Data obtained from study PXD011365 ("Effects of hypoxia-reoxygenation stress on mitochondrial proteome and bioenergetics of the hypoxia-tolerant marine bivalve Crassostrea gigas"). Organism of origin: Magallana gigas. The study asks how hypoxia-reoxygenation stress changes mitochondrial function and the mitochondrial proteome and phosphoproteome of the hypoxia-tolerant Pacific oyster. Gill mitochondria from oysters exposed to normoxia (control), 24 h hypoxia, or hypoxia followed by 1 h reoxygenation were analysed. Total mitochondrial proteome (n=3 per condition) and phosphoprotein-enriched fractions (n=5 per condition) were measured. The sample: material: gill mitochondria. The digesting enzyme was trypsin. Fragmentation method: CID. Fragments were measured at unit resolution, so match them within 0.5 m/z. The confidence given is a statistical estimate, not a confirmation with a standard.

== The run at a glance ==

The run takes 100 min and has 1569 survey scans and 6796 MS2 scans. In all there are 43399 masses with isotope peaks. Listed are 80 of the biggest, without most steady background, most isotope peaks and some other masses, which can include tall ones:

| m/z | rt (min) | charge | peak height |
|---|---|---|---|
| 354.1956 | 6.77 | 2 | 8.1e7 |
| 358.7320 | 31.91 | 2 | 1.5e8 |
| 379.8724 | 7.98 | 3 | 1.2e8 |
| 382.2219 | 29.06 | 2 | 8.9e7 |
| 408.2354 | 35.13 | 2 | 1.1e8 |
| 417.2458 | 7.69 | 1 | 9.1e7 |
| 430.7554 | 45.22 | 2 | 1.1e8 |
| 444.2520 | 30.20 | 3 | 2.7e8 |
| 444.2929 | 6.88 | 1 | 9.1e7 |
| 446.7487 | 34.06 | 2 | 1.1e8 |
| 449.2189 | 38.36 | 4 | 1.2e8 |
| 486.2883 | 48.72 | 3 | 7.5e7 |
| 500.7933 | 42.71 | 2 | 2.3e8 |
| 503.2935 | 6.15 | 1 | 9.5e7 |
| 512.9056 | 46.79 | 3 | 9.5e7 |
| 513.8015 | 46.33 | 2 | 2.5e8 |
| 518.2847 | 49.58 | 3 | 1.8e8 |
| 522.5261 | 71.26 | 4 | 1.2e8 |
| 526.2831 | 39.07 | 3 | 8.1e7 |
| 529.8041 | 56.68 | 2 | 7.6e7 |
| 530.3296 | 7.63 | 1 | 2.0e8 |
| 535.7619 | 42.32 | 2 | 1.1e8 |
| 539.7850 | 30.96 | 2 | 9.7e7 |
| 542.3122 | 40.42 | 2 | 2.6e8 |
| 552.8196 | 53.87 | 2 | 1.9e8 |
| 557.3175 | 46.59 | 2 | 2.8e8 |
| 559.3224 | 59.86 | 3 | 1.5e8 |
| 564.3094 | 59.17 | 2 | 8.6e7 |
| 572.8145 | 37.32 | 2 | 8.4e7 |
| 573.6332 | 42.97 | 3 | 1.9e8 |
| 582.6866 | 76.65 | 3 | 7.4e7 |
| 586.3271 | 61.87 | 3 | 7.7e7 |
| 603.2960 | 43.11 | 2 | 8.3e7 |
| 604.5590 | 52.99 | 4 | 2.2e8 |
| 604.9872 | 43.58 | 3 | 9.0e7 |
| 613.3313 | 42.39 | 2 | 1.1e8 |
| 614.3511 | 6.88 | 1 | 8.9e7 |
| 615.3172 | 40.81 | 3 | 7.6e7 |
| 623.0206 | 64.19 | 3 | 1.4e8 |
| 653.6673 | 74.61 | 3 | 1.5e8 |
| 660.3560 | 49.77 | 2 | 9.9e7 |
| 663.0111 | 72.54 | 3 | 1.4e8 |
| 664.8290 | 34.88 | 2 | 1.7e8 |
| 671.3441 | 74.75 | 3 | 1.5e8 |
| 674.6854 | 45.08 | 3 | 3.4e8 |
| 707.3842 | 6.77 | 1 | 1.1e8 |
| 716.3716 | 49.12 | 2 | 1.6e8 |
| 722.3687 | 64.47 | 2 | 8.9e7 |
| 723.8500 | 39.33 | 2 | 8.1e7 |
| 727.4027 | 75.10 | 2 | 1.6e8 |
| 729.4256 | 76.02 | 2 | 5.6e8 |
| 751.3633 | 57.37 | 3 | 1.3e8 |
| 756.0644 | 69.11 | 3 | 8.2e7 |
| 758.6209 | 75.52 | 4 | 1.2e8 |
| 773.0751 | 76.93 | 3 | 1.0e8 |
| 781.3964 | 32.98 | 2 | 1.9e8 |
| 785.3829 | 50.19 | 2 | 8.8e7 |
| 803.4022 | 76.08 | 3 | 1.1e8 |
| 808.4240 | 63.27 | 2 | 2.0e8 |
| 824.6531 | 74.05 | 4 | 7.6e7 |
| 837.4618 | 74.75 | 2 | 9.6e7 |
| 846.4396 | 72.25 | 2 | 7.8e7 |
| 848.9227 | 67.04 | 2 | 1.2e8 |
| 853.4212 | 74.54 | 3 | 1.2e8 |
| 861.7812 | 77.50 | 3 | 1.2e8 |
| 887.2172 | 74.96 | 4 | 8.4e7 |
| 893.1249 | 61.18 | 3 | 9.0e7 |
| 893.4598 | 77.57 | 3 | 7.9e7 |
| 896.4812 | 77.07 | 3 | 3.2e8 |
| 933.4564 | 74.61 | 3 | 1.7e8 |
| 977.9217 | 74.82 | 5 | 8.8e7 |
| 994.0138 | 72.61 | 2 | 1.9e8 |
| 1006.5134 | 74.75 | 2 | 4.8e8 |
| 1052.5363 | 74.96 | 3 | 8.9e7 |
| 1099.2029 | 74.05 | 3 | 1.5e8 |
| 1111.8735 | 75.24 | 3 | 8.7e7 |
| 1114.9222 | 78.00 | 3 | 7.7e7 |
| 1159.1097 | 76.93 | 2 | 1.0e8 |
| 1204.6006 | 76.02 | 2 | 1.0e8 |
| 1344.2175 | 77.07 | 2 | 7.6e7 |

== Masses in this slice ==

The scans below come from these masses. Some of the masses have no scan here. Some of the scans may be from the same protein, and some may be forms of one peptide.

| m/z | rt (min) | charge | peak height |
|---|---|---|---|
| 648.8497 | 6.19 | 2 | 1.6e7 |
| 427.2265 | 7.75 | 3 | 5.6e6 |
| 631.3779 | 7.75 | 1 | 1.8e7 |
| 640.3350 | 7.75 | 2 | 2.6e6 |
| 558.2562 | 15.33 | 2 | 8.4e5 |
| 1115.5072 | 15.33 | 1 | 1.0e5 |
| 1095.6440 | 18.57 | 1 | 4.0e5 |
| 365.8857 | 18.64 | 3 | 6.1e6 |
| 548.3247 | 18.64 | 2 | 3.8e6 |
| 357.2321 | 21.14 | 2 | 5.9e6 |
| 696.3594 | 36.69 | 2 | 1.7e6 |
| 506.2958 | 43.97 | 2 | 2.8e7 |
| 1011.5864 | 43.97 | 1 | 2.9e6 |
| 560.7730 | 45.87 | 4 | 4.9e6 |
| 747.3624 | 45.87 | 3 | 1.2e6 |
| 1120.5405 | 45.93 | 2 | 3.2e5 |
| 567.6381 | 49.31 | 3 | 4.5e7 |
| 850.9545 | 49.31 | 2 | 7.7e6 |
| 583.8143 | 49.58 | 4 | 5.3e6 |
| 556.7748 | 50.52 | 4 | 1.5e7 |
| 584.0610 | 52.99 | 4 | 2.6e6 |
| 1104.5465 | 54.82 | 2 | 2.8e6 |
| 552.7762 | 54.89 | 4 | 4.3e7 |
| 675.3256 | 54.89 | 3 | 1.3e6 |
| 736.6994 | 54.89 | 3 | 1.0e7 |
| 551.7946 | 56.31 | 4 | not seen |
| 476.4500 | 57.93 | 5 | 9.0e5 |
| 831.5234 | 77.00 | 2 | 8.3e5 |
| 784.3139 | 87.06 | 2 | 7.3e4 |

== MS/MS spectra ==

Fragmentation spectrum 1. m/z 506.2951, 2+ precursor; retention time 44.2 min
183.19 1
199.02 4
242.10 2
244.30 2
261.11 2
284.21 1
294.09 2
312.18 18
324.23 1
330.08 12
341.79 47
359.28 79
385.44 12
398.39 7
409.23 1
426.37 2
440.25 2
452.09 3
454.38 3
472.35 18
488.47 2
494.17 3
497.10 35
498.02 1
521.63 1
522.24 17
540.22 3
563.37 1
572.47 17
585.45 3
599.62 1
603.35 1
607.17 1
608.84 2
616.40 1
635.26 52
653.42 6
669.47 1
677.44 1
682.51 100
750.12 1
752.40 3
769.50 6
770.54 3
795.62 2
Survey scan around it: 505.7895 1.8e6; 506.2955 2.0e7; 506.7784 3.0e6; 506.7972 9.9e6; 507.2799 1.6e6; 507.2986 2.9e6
Likeliest peptide: ESIPIIPSR
Posterior probability: 0.99
Peaks accounted for:
mz,ion
199.02,b2-H2O
244.30,y2-H2O
312.18,b3-H2O
330.08,b3
341.79,y6++
359.28,y3
398.39,y7++
454.38,y4-H2O
472.35,y4
497.10,precursor-H2O++
522.24,b5-H2O
540.22,b5
585.45,y5
653.42,b6
682.51,y6

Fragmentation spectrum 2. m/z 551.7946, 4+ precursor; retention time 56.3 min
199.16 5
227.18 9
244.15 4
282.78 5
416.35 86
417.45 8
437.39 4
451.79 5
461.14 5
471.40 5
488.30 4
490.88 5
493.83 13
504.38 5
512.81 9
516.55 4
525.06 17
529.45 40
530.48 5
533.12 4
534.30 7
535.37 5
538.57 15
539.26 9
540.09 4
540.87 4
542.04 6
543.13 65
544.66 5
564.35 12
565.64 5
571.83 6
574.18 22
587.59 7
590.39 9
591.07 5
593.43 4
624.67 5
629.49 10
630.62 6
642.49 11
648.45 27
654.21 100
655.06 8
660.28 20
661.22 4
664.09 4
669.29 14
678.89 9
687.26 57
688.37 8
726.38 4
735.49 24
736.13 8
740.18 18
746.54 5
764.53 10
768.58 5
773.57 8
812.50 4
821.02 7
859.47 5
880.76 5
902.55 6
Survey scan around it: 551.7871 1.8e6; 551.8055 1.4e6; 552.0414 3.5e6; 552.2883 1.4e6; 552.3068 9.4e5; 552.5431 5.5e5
Likeliest peptide: IIAEGANGPTTMGADKIFLER
Posterior probability: 0.90
Peaks accounted for:
mz,ion
199.16,a2
227.18,b2
493.83,y13+++
512.81,y14+++
525.06,y9++
564.35,y4
590.39,y10++
654.21,y19-H2O+++
660.28,y19+++ or y5-NH3
669.29,b7
726.38,b8
740.18,y13++
764.53,b16++
768.58,y14++
821.02,b17++
902.55,y7-H2O

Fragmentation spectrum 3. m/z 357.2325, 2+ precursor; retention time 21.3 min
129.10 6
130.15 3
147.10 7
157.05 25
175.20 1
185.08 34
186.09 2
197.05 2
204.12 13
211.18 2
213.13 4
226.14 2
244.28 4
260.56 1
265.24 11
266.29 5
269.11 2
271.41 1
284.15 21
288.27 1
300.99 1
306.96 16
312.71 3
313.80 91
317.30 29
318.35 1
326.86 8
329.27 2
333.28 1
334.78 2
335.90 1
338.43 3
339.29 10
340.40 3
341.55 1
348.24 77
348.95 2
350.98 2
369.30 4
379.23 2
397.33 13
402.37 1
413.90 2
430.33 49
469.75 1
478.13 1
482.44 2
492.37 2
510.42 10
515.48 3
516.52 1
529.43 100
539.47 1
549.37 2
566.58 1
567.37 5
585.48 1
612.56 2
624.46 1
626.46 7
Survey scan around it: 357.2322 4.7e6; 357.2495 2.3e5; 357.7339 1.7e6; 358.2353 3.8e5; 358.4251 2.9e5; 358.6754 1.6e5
Likeliest peptide: no confident match

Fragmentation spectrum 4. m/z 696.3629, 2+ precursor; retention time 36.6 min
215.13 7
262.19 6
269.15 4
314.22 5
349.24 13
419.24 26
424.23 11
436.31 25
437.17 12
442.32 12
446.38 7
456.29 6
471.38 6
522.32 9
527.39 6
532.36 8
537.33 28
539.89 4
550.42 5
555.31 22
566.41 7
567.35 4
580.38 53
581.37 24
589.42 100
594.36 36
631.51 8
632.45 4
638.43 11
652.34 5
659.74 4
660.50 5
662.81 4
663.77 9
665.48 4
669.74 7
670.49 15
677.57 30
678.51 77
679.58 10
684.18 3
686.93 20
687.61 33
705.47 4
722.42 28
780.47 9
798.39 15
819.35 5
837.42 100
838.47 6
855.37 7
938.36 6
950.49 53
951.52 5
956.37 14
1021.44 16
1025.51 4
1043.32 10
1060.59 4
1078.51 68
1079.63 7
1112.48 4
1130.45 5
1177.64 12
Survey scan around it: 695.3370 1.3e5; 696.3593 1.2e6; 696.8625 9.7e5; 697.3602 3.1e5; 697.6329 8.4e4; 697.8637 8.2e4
Likeliest peptide: TLVGAIDQGTSSSR
Posterior probability: 0.99
Peaks accounted for:
mz,ion
215.13,b2
262.19,y2
314.22,b3
349.24,y3
419.24,y4-NH3 or y8++
424.23,b5-H2O
436.31,y4
442.32,b5
527.39,a6
537.33,y5
539.89,y11++
555.31,b6
580.38,y12-H2O++
589.42,y12++
594.36,y6
652.34,b7-H2O
670.49,b7
687.61,precursor-H2O++
705.47,y7-NH3
722.42,y7
780.47,b8-H2O
798.39,b8
819.35,y8-H2O
837.42,y8
855.37,b9
950.49,y9
951.52,y9 iso1
1021.44,y10
1025.51,b11-H2O
1060.59,y11-H2O
1078.51,y11
1079.63,y11 iso1
1177.64,y12

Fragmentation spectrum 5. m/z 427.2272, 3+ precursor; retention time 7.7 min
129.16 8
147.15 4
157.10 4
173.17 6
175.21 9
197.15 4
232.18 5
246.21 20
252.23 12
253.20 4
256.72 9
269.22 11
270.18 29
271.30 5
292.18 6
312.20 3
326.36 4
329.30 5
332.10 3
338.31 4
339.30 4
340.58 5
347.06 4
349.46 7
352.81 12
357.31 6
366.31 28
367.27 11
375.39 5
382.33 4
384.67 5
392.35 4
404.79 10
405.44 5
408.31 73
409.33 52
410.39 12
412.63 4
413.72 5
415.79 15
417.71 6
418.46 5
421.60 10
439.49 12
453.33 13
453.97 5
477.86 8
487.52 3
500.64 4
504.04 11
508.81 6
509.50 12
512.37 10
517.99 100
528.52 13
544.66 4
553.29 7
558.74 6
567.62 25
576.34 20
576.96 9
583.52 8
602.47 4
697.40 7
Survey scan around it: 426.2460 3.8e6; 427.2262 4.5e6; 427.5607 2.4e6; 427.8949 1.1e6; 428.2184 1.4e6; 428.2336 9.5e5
Likeliest peptide: (pyro)-QLTKENAHEVK
Posterior probability: 0.99
Peaks accounted for:
mz,ion
147.15,y1
197.15,a2
246.21,y2
256.72,y4++
352.81,y9+++
413.72,y7++
421.60,precursor-H2O+++
453.33,b8++
477.86,y8++
512.37,y4
517.99,b9++
528.52,y9++
567.62,b10++
583.52,y5 or b5

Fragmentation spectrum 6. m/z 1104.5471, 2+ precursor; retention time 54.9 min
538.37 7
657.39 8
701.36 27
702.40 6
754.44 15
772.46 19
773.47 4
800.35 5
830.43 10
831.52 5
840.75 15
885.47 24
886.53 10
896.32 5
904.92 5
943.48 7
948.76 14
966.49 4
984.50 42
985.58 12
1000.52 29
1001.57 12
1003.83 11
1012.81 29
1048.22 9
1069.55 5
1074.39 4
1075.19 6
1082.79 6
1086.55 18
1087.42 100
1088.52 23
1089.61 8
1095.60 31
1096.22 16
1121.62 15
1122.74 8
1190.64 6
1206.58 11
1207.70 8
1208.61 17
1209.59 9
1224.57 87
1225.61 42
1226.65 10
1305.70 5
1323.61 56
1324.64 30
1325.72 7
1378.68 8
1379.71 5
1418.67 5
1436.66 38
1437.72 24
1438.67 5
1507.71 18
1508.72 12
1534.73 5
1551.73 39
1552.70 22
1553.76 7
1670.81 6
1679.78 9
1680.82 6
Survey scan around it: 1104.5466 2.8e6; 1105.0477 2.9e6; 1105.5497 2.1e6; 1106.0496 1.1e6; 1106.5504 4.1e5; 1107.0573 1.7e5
Likeliest peptide: IAGASEKDIVHSGLEYTMMR
Posterior probability: 0.99
Peaks accounted for:
mz,ion
538.37,y4
657.39,b7
701.36,y5
702.40,y5 iso1
754.44,b8-H2O or b15++
772.46,b8
773.47,b8 iso1
830.43,y6
831.52,y6 iso1
840.75,y14++
885.47,b9
886.53,b9 iso1
904.92,y15++
943.48,y7
948.76,y16++
966.49,b10-H2O
984.50,b10
985.58,b10 iso1
1000.52,y8
1001.57,y8 iso1
1012.81,y18++
1048.22,y19++
1069.55,y9-H2O
1087.42,y9
1088.52,y9 iso1
1095.60,precursor-H2O++
1121.62,b11
1122.74,b11 iso1
1190.64,b12-H2O
1206.58,y10-H2O
1207.70,y10-H2O iso1
1208.61,b12
1209.59,b12 iso1
1224.57,y10
1225.61,y10 iso1
1305.70,y11-H2O
1323.61,y11
1324.64,y11 iso1
1378.68,b14
1379.71,b14 iso1
1418.67,y12-H2O
1436.66,y12
1437.72,y12 iso1
1507.71,b15
1508.72,b15 iso1
1534.73,y13-NH3
1551.73,y13
1552.70,y13 iso1
1670.81,b16
1679.78,y14
1680.82,y14 iso1

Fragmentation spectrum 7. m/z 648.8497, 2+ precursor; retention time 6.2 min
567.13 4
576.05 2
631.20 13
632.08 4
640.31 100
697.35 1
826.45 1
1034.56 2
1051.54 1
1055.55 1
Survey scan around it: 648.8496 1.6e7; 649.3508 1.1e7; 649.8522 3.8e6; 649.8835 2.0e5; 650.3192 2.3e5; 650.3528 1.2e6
Likeliest peptide: QLTKENAHEVK
Posterior probability: 0.99
Peaks accounted for:
mz,ion
640.31,precursor-H2O++
1034.56,b9-NH3
1051.54,b9

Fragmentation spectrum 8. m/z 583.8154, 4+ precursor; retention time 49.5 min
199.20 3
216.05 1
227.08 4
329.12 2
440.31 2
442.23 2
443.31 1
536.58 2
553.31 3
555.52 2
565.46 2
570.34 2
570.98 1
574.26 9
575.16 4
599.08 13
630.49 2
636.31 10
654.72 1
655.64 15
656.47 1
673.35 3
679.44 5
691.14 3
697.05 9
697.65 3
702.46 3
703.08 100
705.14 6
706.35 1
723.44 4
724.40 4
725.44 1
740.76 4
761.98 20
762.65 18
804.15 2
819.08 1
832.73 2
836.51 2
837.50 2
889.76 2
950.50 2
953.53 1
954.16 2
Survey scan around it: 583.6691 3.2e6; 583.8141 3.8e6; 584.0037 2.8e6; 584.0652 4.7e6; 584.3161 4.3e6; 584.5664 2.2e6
Likeliest peptide: IIAEGANGPTTMGADKIFLERK
Posterior probability: 0.90
Peaks accounted for:
mz,ion
199.20,a2
227.08,b2
636.31,y18+++
703.08,y20+++
705.14,y12++
889.76,y16++

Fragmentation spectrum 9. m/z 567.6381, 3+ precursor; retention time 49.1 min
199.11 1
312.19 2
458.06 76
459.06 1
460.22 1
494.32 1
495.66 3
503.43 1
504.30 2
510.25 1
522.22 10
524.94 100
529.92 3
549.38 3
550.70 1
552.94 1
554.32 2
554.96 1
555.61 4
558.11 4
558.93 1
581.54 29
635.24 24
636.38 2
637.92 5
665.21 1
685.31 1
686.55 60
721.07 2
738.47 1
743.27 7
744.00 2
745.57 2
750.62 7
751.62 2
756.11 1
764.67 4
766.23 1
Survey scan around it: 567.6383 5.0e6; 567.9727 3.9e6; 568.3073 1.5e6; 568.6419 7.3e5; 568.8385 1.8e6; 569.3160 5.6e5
Likeliest peptide: ESIPIIPSREFQER
Posterior probability: 0.99
Peaks accounted for:
mz,ion
458.06,y11+++
495.66,y12+++
522.22,b5-H2O
524.94,y8++
581.54,y9++
635.24,b11++ or b6-H2O
637.92,y10++
686.55,y11++
743.27,y12++
750.62,b7
751.62,b7 iso1

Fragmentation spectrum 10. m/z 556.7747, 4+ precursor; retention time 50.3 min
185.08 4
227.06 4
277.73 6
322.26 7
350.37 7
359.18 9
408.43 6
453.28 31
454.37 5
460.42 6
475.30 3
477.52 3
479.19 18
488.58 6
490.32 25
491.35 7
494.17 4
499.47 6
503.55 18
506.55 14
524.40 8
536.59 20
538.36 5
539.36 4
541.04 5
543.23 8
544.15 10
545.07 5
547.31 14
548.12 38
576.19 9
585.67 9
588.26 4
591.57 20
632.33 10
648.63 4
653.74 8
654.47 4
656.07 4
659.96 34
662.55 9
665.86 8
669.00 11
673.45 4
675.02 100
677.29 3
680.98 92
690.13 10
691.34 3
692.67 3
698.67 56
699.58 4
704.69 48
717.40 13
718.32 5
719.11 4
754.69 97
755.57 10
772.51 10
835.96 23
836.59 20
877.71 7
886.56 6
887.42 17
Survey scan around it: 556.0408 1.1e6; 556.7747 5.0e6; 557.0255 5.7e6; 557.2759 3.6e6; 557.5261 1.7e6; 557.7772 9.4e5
Likeliest peptide: IAGASEKDIVHSGLEYTMM(ox)R
Posterior probability: 0.65
Runners-up: IAGASEKDIVHSGLEYTM(ox)MR, 0.20
Localization is not certain.
Peaks accounted for (best match):
mz,ion
185.08,b2
322.26,y2
359.18,y5++
453.28,y3
454.37,y3 iso1
503.55,b15+++
591.57,b17+++
680.98,y18+++ or b14-H2O++
690.13,b14++
704.69,y19+++
717.40,y5
718.32,y5 iso1
754.69,b15++
772.51,b8
835.96,b16++
886.56,b17++

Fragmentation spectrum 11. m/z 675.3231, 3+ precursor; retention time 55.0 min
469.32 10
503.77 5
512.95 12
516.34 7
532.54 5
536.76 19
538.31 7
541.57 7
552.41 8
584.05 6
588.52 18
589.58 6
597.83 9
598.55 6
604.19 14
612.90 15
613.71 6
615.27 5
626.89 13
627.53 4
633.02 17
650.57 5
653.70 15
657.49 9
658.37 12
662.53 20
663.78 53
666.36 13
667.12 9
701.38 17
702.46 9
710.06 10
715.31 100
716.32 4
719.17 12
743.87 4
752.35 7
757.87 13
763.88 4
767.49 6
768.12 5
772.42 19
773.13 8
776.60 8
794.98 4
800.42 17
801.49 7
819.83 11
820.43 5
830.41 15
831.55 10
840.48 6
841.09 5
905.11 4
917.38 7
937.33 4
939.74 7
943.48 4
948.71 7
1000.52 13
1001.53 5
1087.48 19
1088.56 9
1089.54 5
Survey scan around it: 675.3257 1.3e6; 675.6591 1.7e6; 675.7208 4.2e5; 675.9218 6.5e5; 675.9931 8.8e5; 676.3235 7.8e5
Relative to scan 6, the neutral mass is about 184.13 Da lighter. Recurring here: scan 6's y4, y6, y7, y8, y9, y14++ and y15++. Shifted by that mass: that scan's b10 to 800.42 (b8 here).
Likeliest peptide: GASEKDIVHSGLEYTMMR
Posterior probability: 0.99
Peaks accounted for:
mz,ion
469.32,b9++
512.95,b10++
538.31,y4
597.83,b12++
612.90,y10++
633.02,y16+++
662.53,y11++ or b13++
701.38,y5 or b7
710.06,y12-H2O++
719.17,y12++
743.87,b14++
772.42,a8
776.60,y13++
800.42,b8
801.49,b8 iso1
830.41,y6
840.48,y14++
905.11,y15++
943.48,y7
1000.52,y8
1001.53,y8 iso1
1087.48,y9
1088.56,y9 iso1

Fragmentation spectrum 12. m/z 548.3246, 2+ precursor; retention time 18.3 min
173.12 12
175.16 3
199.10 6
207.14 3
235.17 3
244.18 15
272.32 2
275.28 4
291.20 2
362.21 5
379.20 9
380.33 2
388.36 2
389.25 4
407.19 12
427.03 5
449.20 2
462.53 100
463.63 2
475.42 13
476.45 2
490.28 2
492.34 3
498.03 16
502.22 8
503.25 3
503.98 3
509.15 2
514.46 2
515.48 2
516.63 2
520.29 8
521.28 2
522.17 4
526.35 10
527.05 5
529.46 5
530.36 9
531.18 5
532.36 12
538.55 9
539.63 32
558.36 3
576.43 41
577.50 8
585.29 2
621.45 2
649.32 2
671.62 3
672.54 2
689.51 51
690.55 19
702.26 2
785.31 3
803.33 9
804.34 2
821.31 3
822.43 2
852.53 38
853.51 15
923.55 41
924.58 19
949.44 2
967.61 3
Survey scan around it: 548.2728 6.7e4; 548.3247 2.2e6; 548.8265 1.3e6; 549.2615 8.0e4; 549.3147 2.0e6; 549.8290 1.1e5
Likeliest peptide: TAAYITSIKK
Posterior probability: 0.99
Peaks accounted for:
mz,ion
173.12,b2
244.18,b3
275.28,y2
379.20,a4
388.36,y3
389.25,b4-H2O
407.19,b4
462.53,y8++
475.42,y4
476.45,y4 iso1
492.34,a5
498.03,y9++
502.22,b5-H2O
503.25,b5-H2O iso1
520.29,b5
521.28,b5 iso1
539.63,precursor-H2O++
558.36,y5-H2O
576.43,y5
577.50,y5 iso1
621.45,b6
689.51,y6
690.55,y6 iso1
852.53,y7
853.51,y7 iso1
923.55,y8
924.58,y8 iso1
949.44,b9

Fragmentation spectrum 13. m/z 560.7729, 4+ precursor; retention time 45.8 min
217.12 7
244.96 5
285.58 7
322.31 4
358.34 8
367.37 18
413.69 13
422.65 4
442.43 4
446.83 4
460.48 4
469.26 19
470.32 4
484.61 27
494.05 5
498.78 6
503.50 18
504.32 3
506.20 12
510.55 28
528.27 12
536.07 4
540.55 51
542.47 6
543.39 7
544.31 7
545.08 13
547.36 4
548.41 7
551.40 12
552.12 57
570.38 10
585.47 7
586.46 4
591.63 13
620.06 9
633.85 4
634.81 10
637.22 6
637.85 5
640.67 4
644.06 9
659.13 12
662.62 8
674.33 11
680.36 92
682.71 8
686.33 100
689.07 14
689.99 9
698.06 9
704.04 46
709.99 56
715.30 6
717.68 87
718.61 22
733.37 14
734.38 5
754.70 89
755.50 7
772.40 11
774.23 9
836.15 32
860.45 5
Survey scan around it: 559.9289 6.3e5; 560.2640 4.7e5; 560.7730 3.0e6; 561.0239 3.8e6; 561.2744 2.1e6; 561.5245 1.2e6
Against scan 6, the neutral mass is about 31.98 Da heavier. Recurring here: scan 6's b8. Moved by the same mass: that scan's y4 to 570.38, y5 to 733.37.
Likeliest peptide: IAGASEKDIVHSGLEYTM(ox)M(ox)R
Posterior probability: 0.99
Peaks accounted for:
mz,ion
322.31,y2
367.37,y5++
469.26,y3
470.32,y3 iso1
503.50,b15+++
570.38,y4
591.63,b17+++
686.33,y18+++
709.99,y19+++
715.30,y5-H2O
733.37,y5
734.38,y5 iso1
754.70,b15++
772.40,b8
836.15,b16++

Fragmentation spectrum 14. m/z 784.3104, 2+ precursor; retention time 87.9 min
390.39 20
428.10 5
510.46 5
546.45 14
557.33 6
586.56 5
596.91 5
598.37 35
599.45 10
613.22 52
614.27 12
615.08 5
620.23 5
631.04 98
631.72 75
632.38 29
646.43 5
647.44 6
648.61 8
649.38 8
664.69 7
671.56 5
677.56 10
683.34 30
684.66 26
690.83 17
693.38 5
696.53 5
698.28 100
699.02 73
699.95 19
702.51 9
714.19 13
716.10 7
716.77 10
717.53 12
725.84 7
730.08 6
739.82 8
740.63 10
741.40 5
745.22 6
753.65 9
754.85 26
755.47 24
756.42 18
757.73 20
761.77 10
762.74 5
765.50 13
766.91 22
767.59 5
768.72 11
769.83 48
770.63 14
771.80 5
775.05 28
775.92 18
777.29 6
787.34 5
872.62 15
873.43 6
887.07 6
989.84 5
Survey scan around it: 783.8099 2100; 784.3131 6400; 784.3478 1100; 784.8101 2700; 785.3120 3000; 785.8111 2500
Likeliest peptide: unknown

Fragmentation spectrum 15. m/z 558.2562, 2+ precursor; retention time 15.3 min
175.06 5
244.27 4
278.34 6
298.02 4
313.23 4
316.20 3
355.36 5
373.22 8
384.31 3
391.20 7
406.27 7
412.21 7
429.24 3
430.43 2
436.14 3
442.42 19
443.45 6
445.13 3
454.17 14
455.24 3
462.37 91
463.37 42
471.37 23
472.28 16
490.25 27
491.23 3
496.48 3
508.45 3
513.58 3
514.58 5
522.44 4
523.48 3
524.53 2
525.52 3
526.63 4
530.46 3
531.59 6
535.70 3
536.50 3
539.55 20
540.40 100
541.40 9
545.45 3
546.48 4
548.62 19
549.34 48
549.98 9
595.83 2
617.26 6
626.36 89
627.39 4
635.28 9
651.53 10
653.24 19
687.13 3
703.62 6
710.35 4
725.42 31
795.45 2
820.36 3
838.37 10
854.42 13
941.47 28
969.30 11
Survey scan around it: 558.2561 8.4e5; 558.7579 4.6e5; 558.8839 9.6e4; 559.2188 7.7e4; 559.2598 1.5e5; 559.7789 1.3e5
Likeliest peptide: SSSEVYGQMK
Posterior probability: 0.99
Peaks accounted for:
mz,ion
175.06,b2
244.27,b3-H2O
373.22,b4-H2O
391.20,b4
406.27,y3
462.37,y8-H2O++
471.37,y8++
490.25,b5
491.23,b5 iso1
549.34,precursor-H2O++
626.36,y5
627.39,y5 iso1
635.28,b6-H2O
653.24,b6
710.35,b7
725.42,y6
820.36,b8-H2O
838.37,b8
854.42,y7
941.47,y8
969.30,b9

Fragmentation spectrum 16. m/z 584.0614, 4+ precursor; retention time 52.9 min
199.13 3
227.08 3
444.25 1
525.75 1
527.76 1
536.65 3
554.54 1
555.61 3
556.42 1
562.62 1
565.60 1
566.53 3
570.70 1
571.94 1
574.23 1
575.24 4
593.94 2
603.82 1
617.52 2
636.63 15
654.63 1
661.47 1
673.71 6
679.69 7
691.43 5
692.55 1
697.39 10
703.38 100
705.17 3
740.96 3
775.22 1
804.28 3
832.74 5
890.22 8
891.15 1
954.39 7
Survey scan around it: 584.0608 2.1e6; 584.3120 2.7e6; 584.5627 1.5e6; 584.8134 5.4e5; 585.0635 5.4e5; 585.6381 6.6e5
Compared with scan 8, this peptide measures about 0.98 Da heavier. Recurring here: that scan's y12++, y16++, y18+++ and y20+++.
Likeliest peptide: IIAEGAN(deam)GPTTMGADKIFLERK
Posterior probability: 0.55
Runners-up: something else, 0.45
Peaks accounted for:
mz,ion
536.65,y14+++
617.52,y17+++
636.63,y18+++
679.69,y19+++
697.39,y20-H2O+++
703.38,y20+++
705.17,y12++
740.96,y21+++
804.28,y14++
832.74,y15++
890.22,y16++
954.39,y18++

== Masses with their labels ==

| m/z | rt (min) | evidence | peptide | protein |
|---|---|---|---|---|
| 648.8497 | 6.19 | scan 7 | QLTKENAHEVK | glutamate dehydrogenase [NAD(P)(+)] (K1QRQ2) |
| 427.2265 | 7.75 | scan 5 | (pyro)-QLTKENAHEVK | glutamate dehydrogenase [NAD(P)(+)] (K1QRQ2) |
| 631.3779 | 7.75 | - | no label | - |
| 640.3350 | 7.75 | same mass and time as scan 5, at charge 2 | (pyro)-QLTKENAHEVK | glutamate dehydrogenase [NAD(P)(+)] (K1QRQ2) |
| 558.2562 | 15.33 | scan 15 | SSSEVYGQMK | Probable glycerol kinase (A0A8W8LDF4) |
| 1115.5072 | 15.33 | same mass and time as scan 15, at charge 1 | SSSEVYGQMK | Probable glycerol kinase (A0A8W8LDF4) |
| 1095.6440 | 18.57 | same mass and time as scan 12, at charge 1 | TAAYITSIKK | glutamate dehydrogenase [NAD(P)(+)] (K1QRQ2) |
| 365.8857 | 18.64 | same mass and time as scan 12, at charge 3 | TAAYITSIKK | glutamate dehydrogenase [NAD(P)(+)] (K1QRQ2) |
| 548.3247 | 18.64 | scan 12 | TAAYITSIKK | glutamate dehydrogenase [NAD(P)(+)] (K1QRQ2) |
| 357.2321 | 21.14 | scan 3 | no label | - |
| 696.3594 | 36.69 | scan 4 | TLVGAIDQGTSSSR | Probable glycerol kinase (A0A8W8LDF4) |
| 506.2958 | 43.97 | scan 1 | ESIPIIPSR | glutamate dehydrogenase [NAD(P)(+)] (K1QRQ2) |
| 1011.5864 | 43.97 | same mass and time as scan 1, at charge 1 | ESIPIIPSR | glutamate dehydrogenase [NAD(P)(+)] (K1QRQ2) |
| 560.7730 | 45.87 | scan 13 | IAGASEKDIVHSGLEYTM(ox)M(ox)R | glutamate dehydrogenase [NAD(P)(+)] (K1QRQ2) |
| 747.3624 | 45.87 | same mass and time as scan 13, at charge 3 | IAGASEKDIVHSGLEYTM(ox)M(ox)R | glutamate dehydrogenase [NAD(P)(+)] (K1QRQ2) |
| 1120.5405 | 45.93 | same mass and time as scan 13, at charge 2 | IAGASEKDIVHSGLEYTM(ox)M(ox)R | glutamate dehydrogenase [NAD(P)(+)] (K1QRQ2) |
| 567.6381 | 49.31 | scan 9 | ESIPIIPSREFQER | glutamate dehydrogenase [NAD(P)(+)] (K1QRQ2) |
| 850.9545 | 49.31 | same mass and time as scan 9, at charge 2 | ESIPIIPSREFQER | glutamate dehydrogenase [NAD(P)(+)] (K1QRQ2) |
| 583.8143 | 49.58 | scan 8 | IIAEGANGPTTMGADKIFLERK | glutamate dehydrogenase [NAD(P)(+)] (K1QRQ2) |
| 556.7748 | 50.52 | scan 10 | IAGASEKDIVHSGLEYTMM(ox)R (site uncertain) | glutamate dehydrogenase [NAD(P)(+)] (K1QRQ2) |
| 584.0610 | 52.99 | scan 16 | IIAEGAN(deam)GPTTMGADKIFLERK (uncertain) | glutamate dehydrogenase [NAD(P)(+)] (K1QRQ2), if the peptide is right |
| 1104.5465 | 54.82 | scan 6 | IAGASEKDIVHSGLEYTMMR | glutamate dehydrogenase [NAD(P)(+)] (K1QRQ2) |
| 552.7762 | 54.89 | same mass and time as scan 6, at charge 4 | IAGASEKDIVHSGLEYTMMR | glutamate dehydrogenase [NAD(P)(+)] (K1QRQ2) |
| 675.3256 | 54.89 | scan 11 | GASEKDIVHSGLEYTMMR | glutamate dehydrogenase [NAD(P)(+)] (K1QRQ2) |
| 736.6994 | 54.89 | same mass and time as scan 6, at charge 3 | IAGASEKDIVHSGLEYTMMR | glutamate dehydrogenase [NAD(P)(+)] (K1QRQ2) |
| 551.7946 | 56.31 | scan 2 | IIAEGANGPTTMGADKIFLER | glutamate dehydrogenase [NAD(P)(+)] (K1QRQ2) |
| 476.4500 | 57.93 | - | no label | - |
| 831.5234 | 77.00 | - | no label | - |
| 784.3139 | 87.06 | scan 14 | no label | - |

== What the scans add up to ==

- Scans 1, 2, 5, 6, 7, 8, 9, 10, 11, 12 and 13: 8 peptides of glutamate dehydrogenase [NAD(P)(+)] (CGI_10017227, K1QRQ2, Magallana gigas). These scans cover residues 370-380, 383-404, 467-500 and 520-529 of its 542 residues. Scan 16 may belong here too.
- Scans 4 and 15: 2 peptides of Probable glycerol kinase (A0A8W8LDF4, Magallana gigas). These scans cover residues 5-18 and 230-239 of its 523 residues.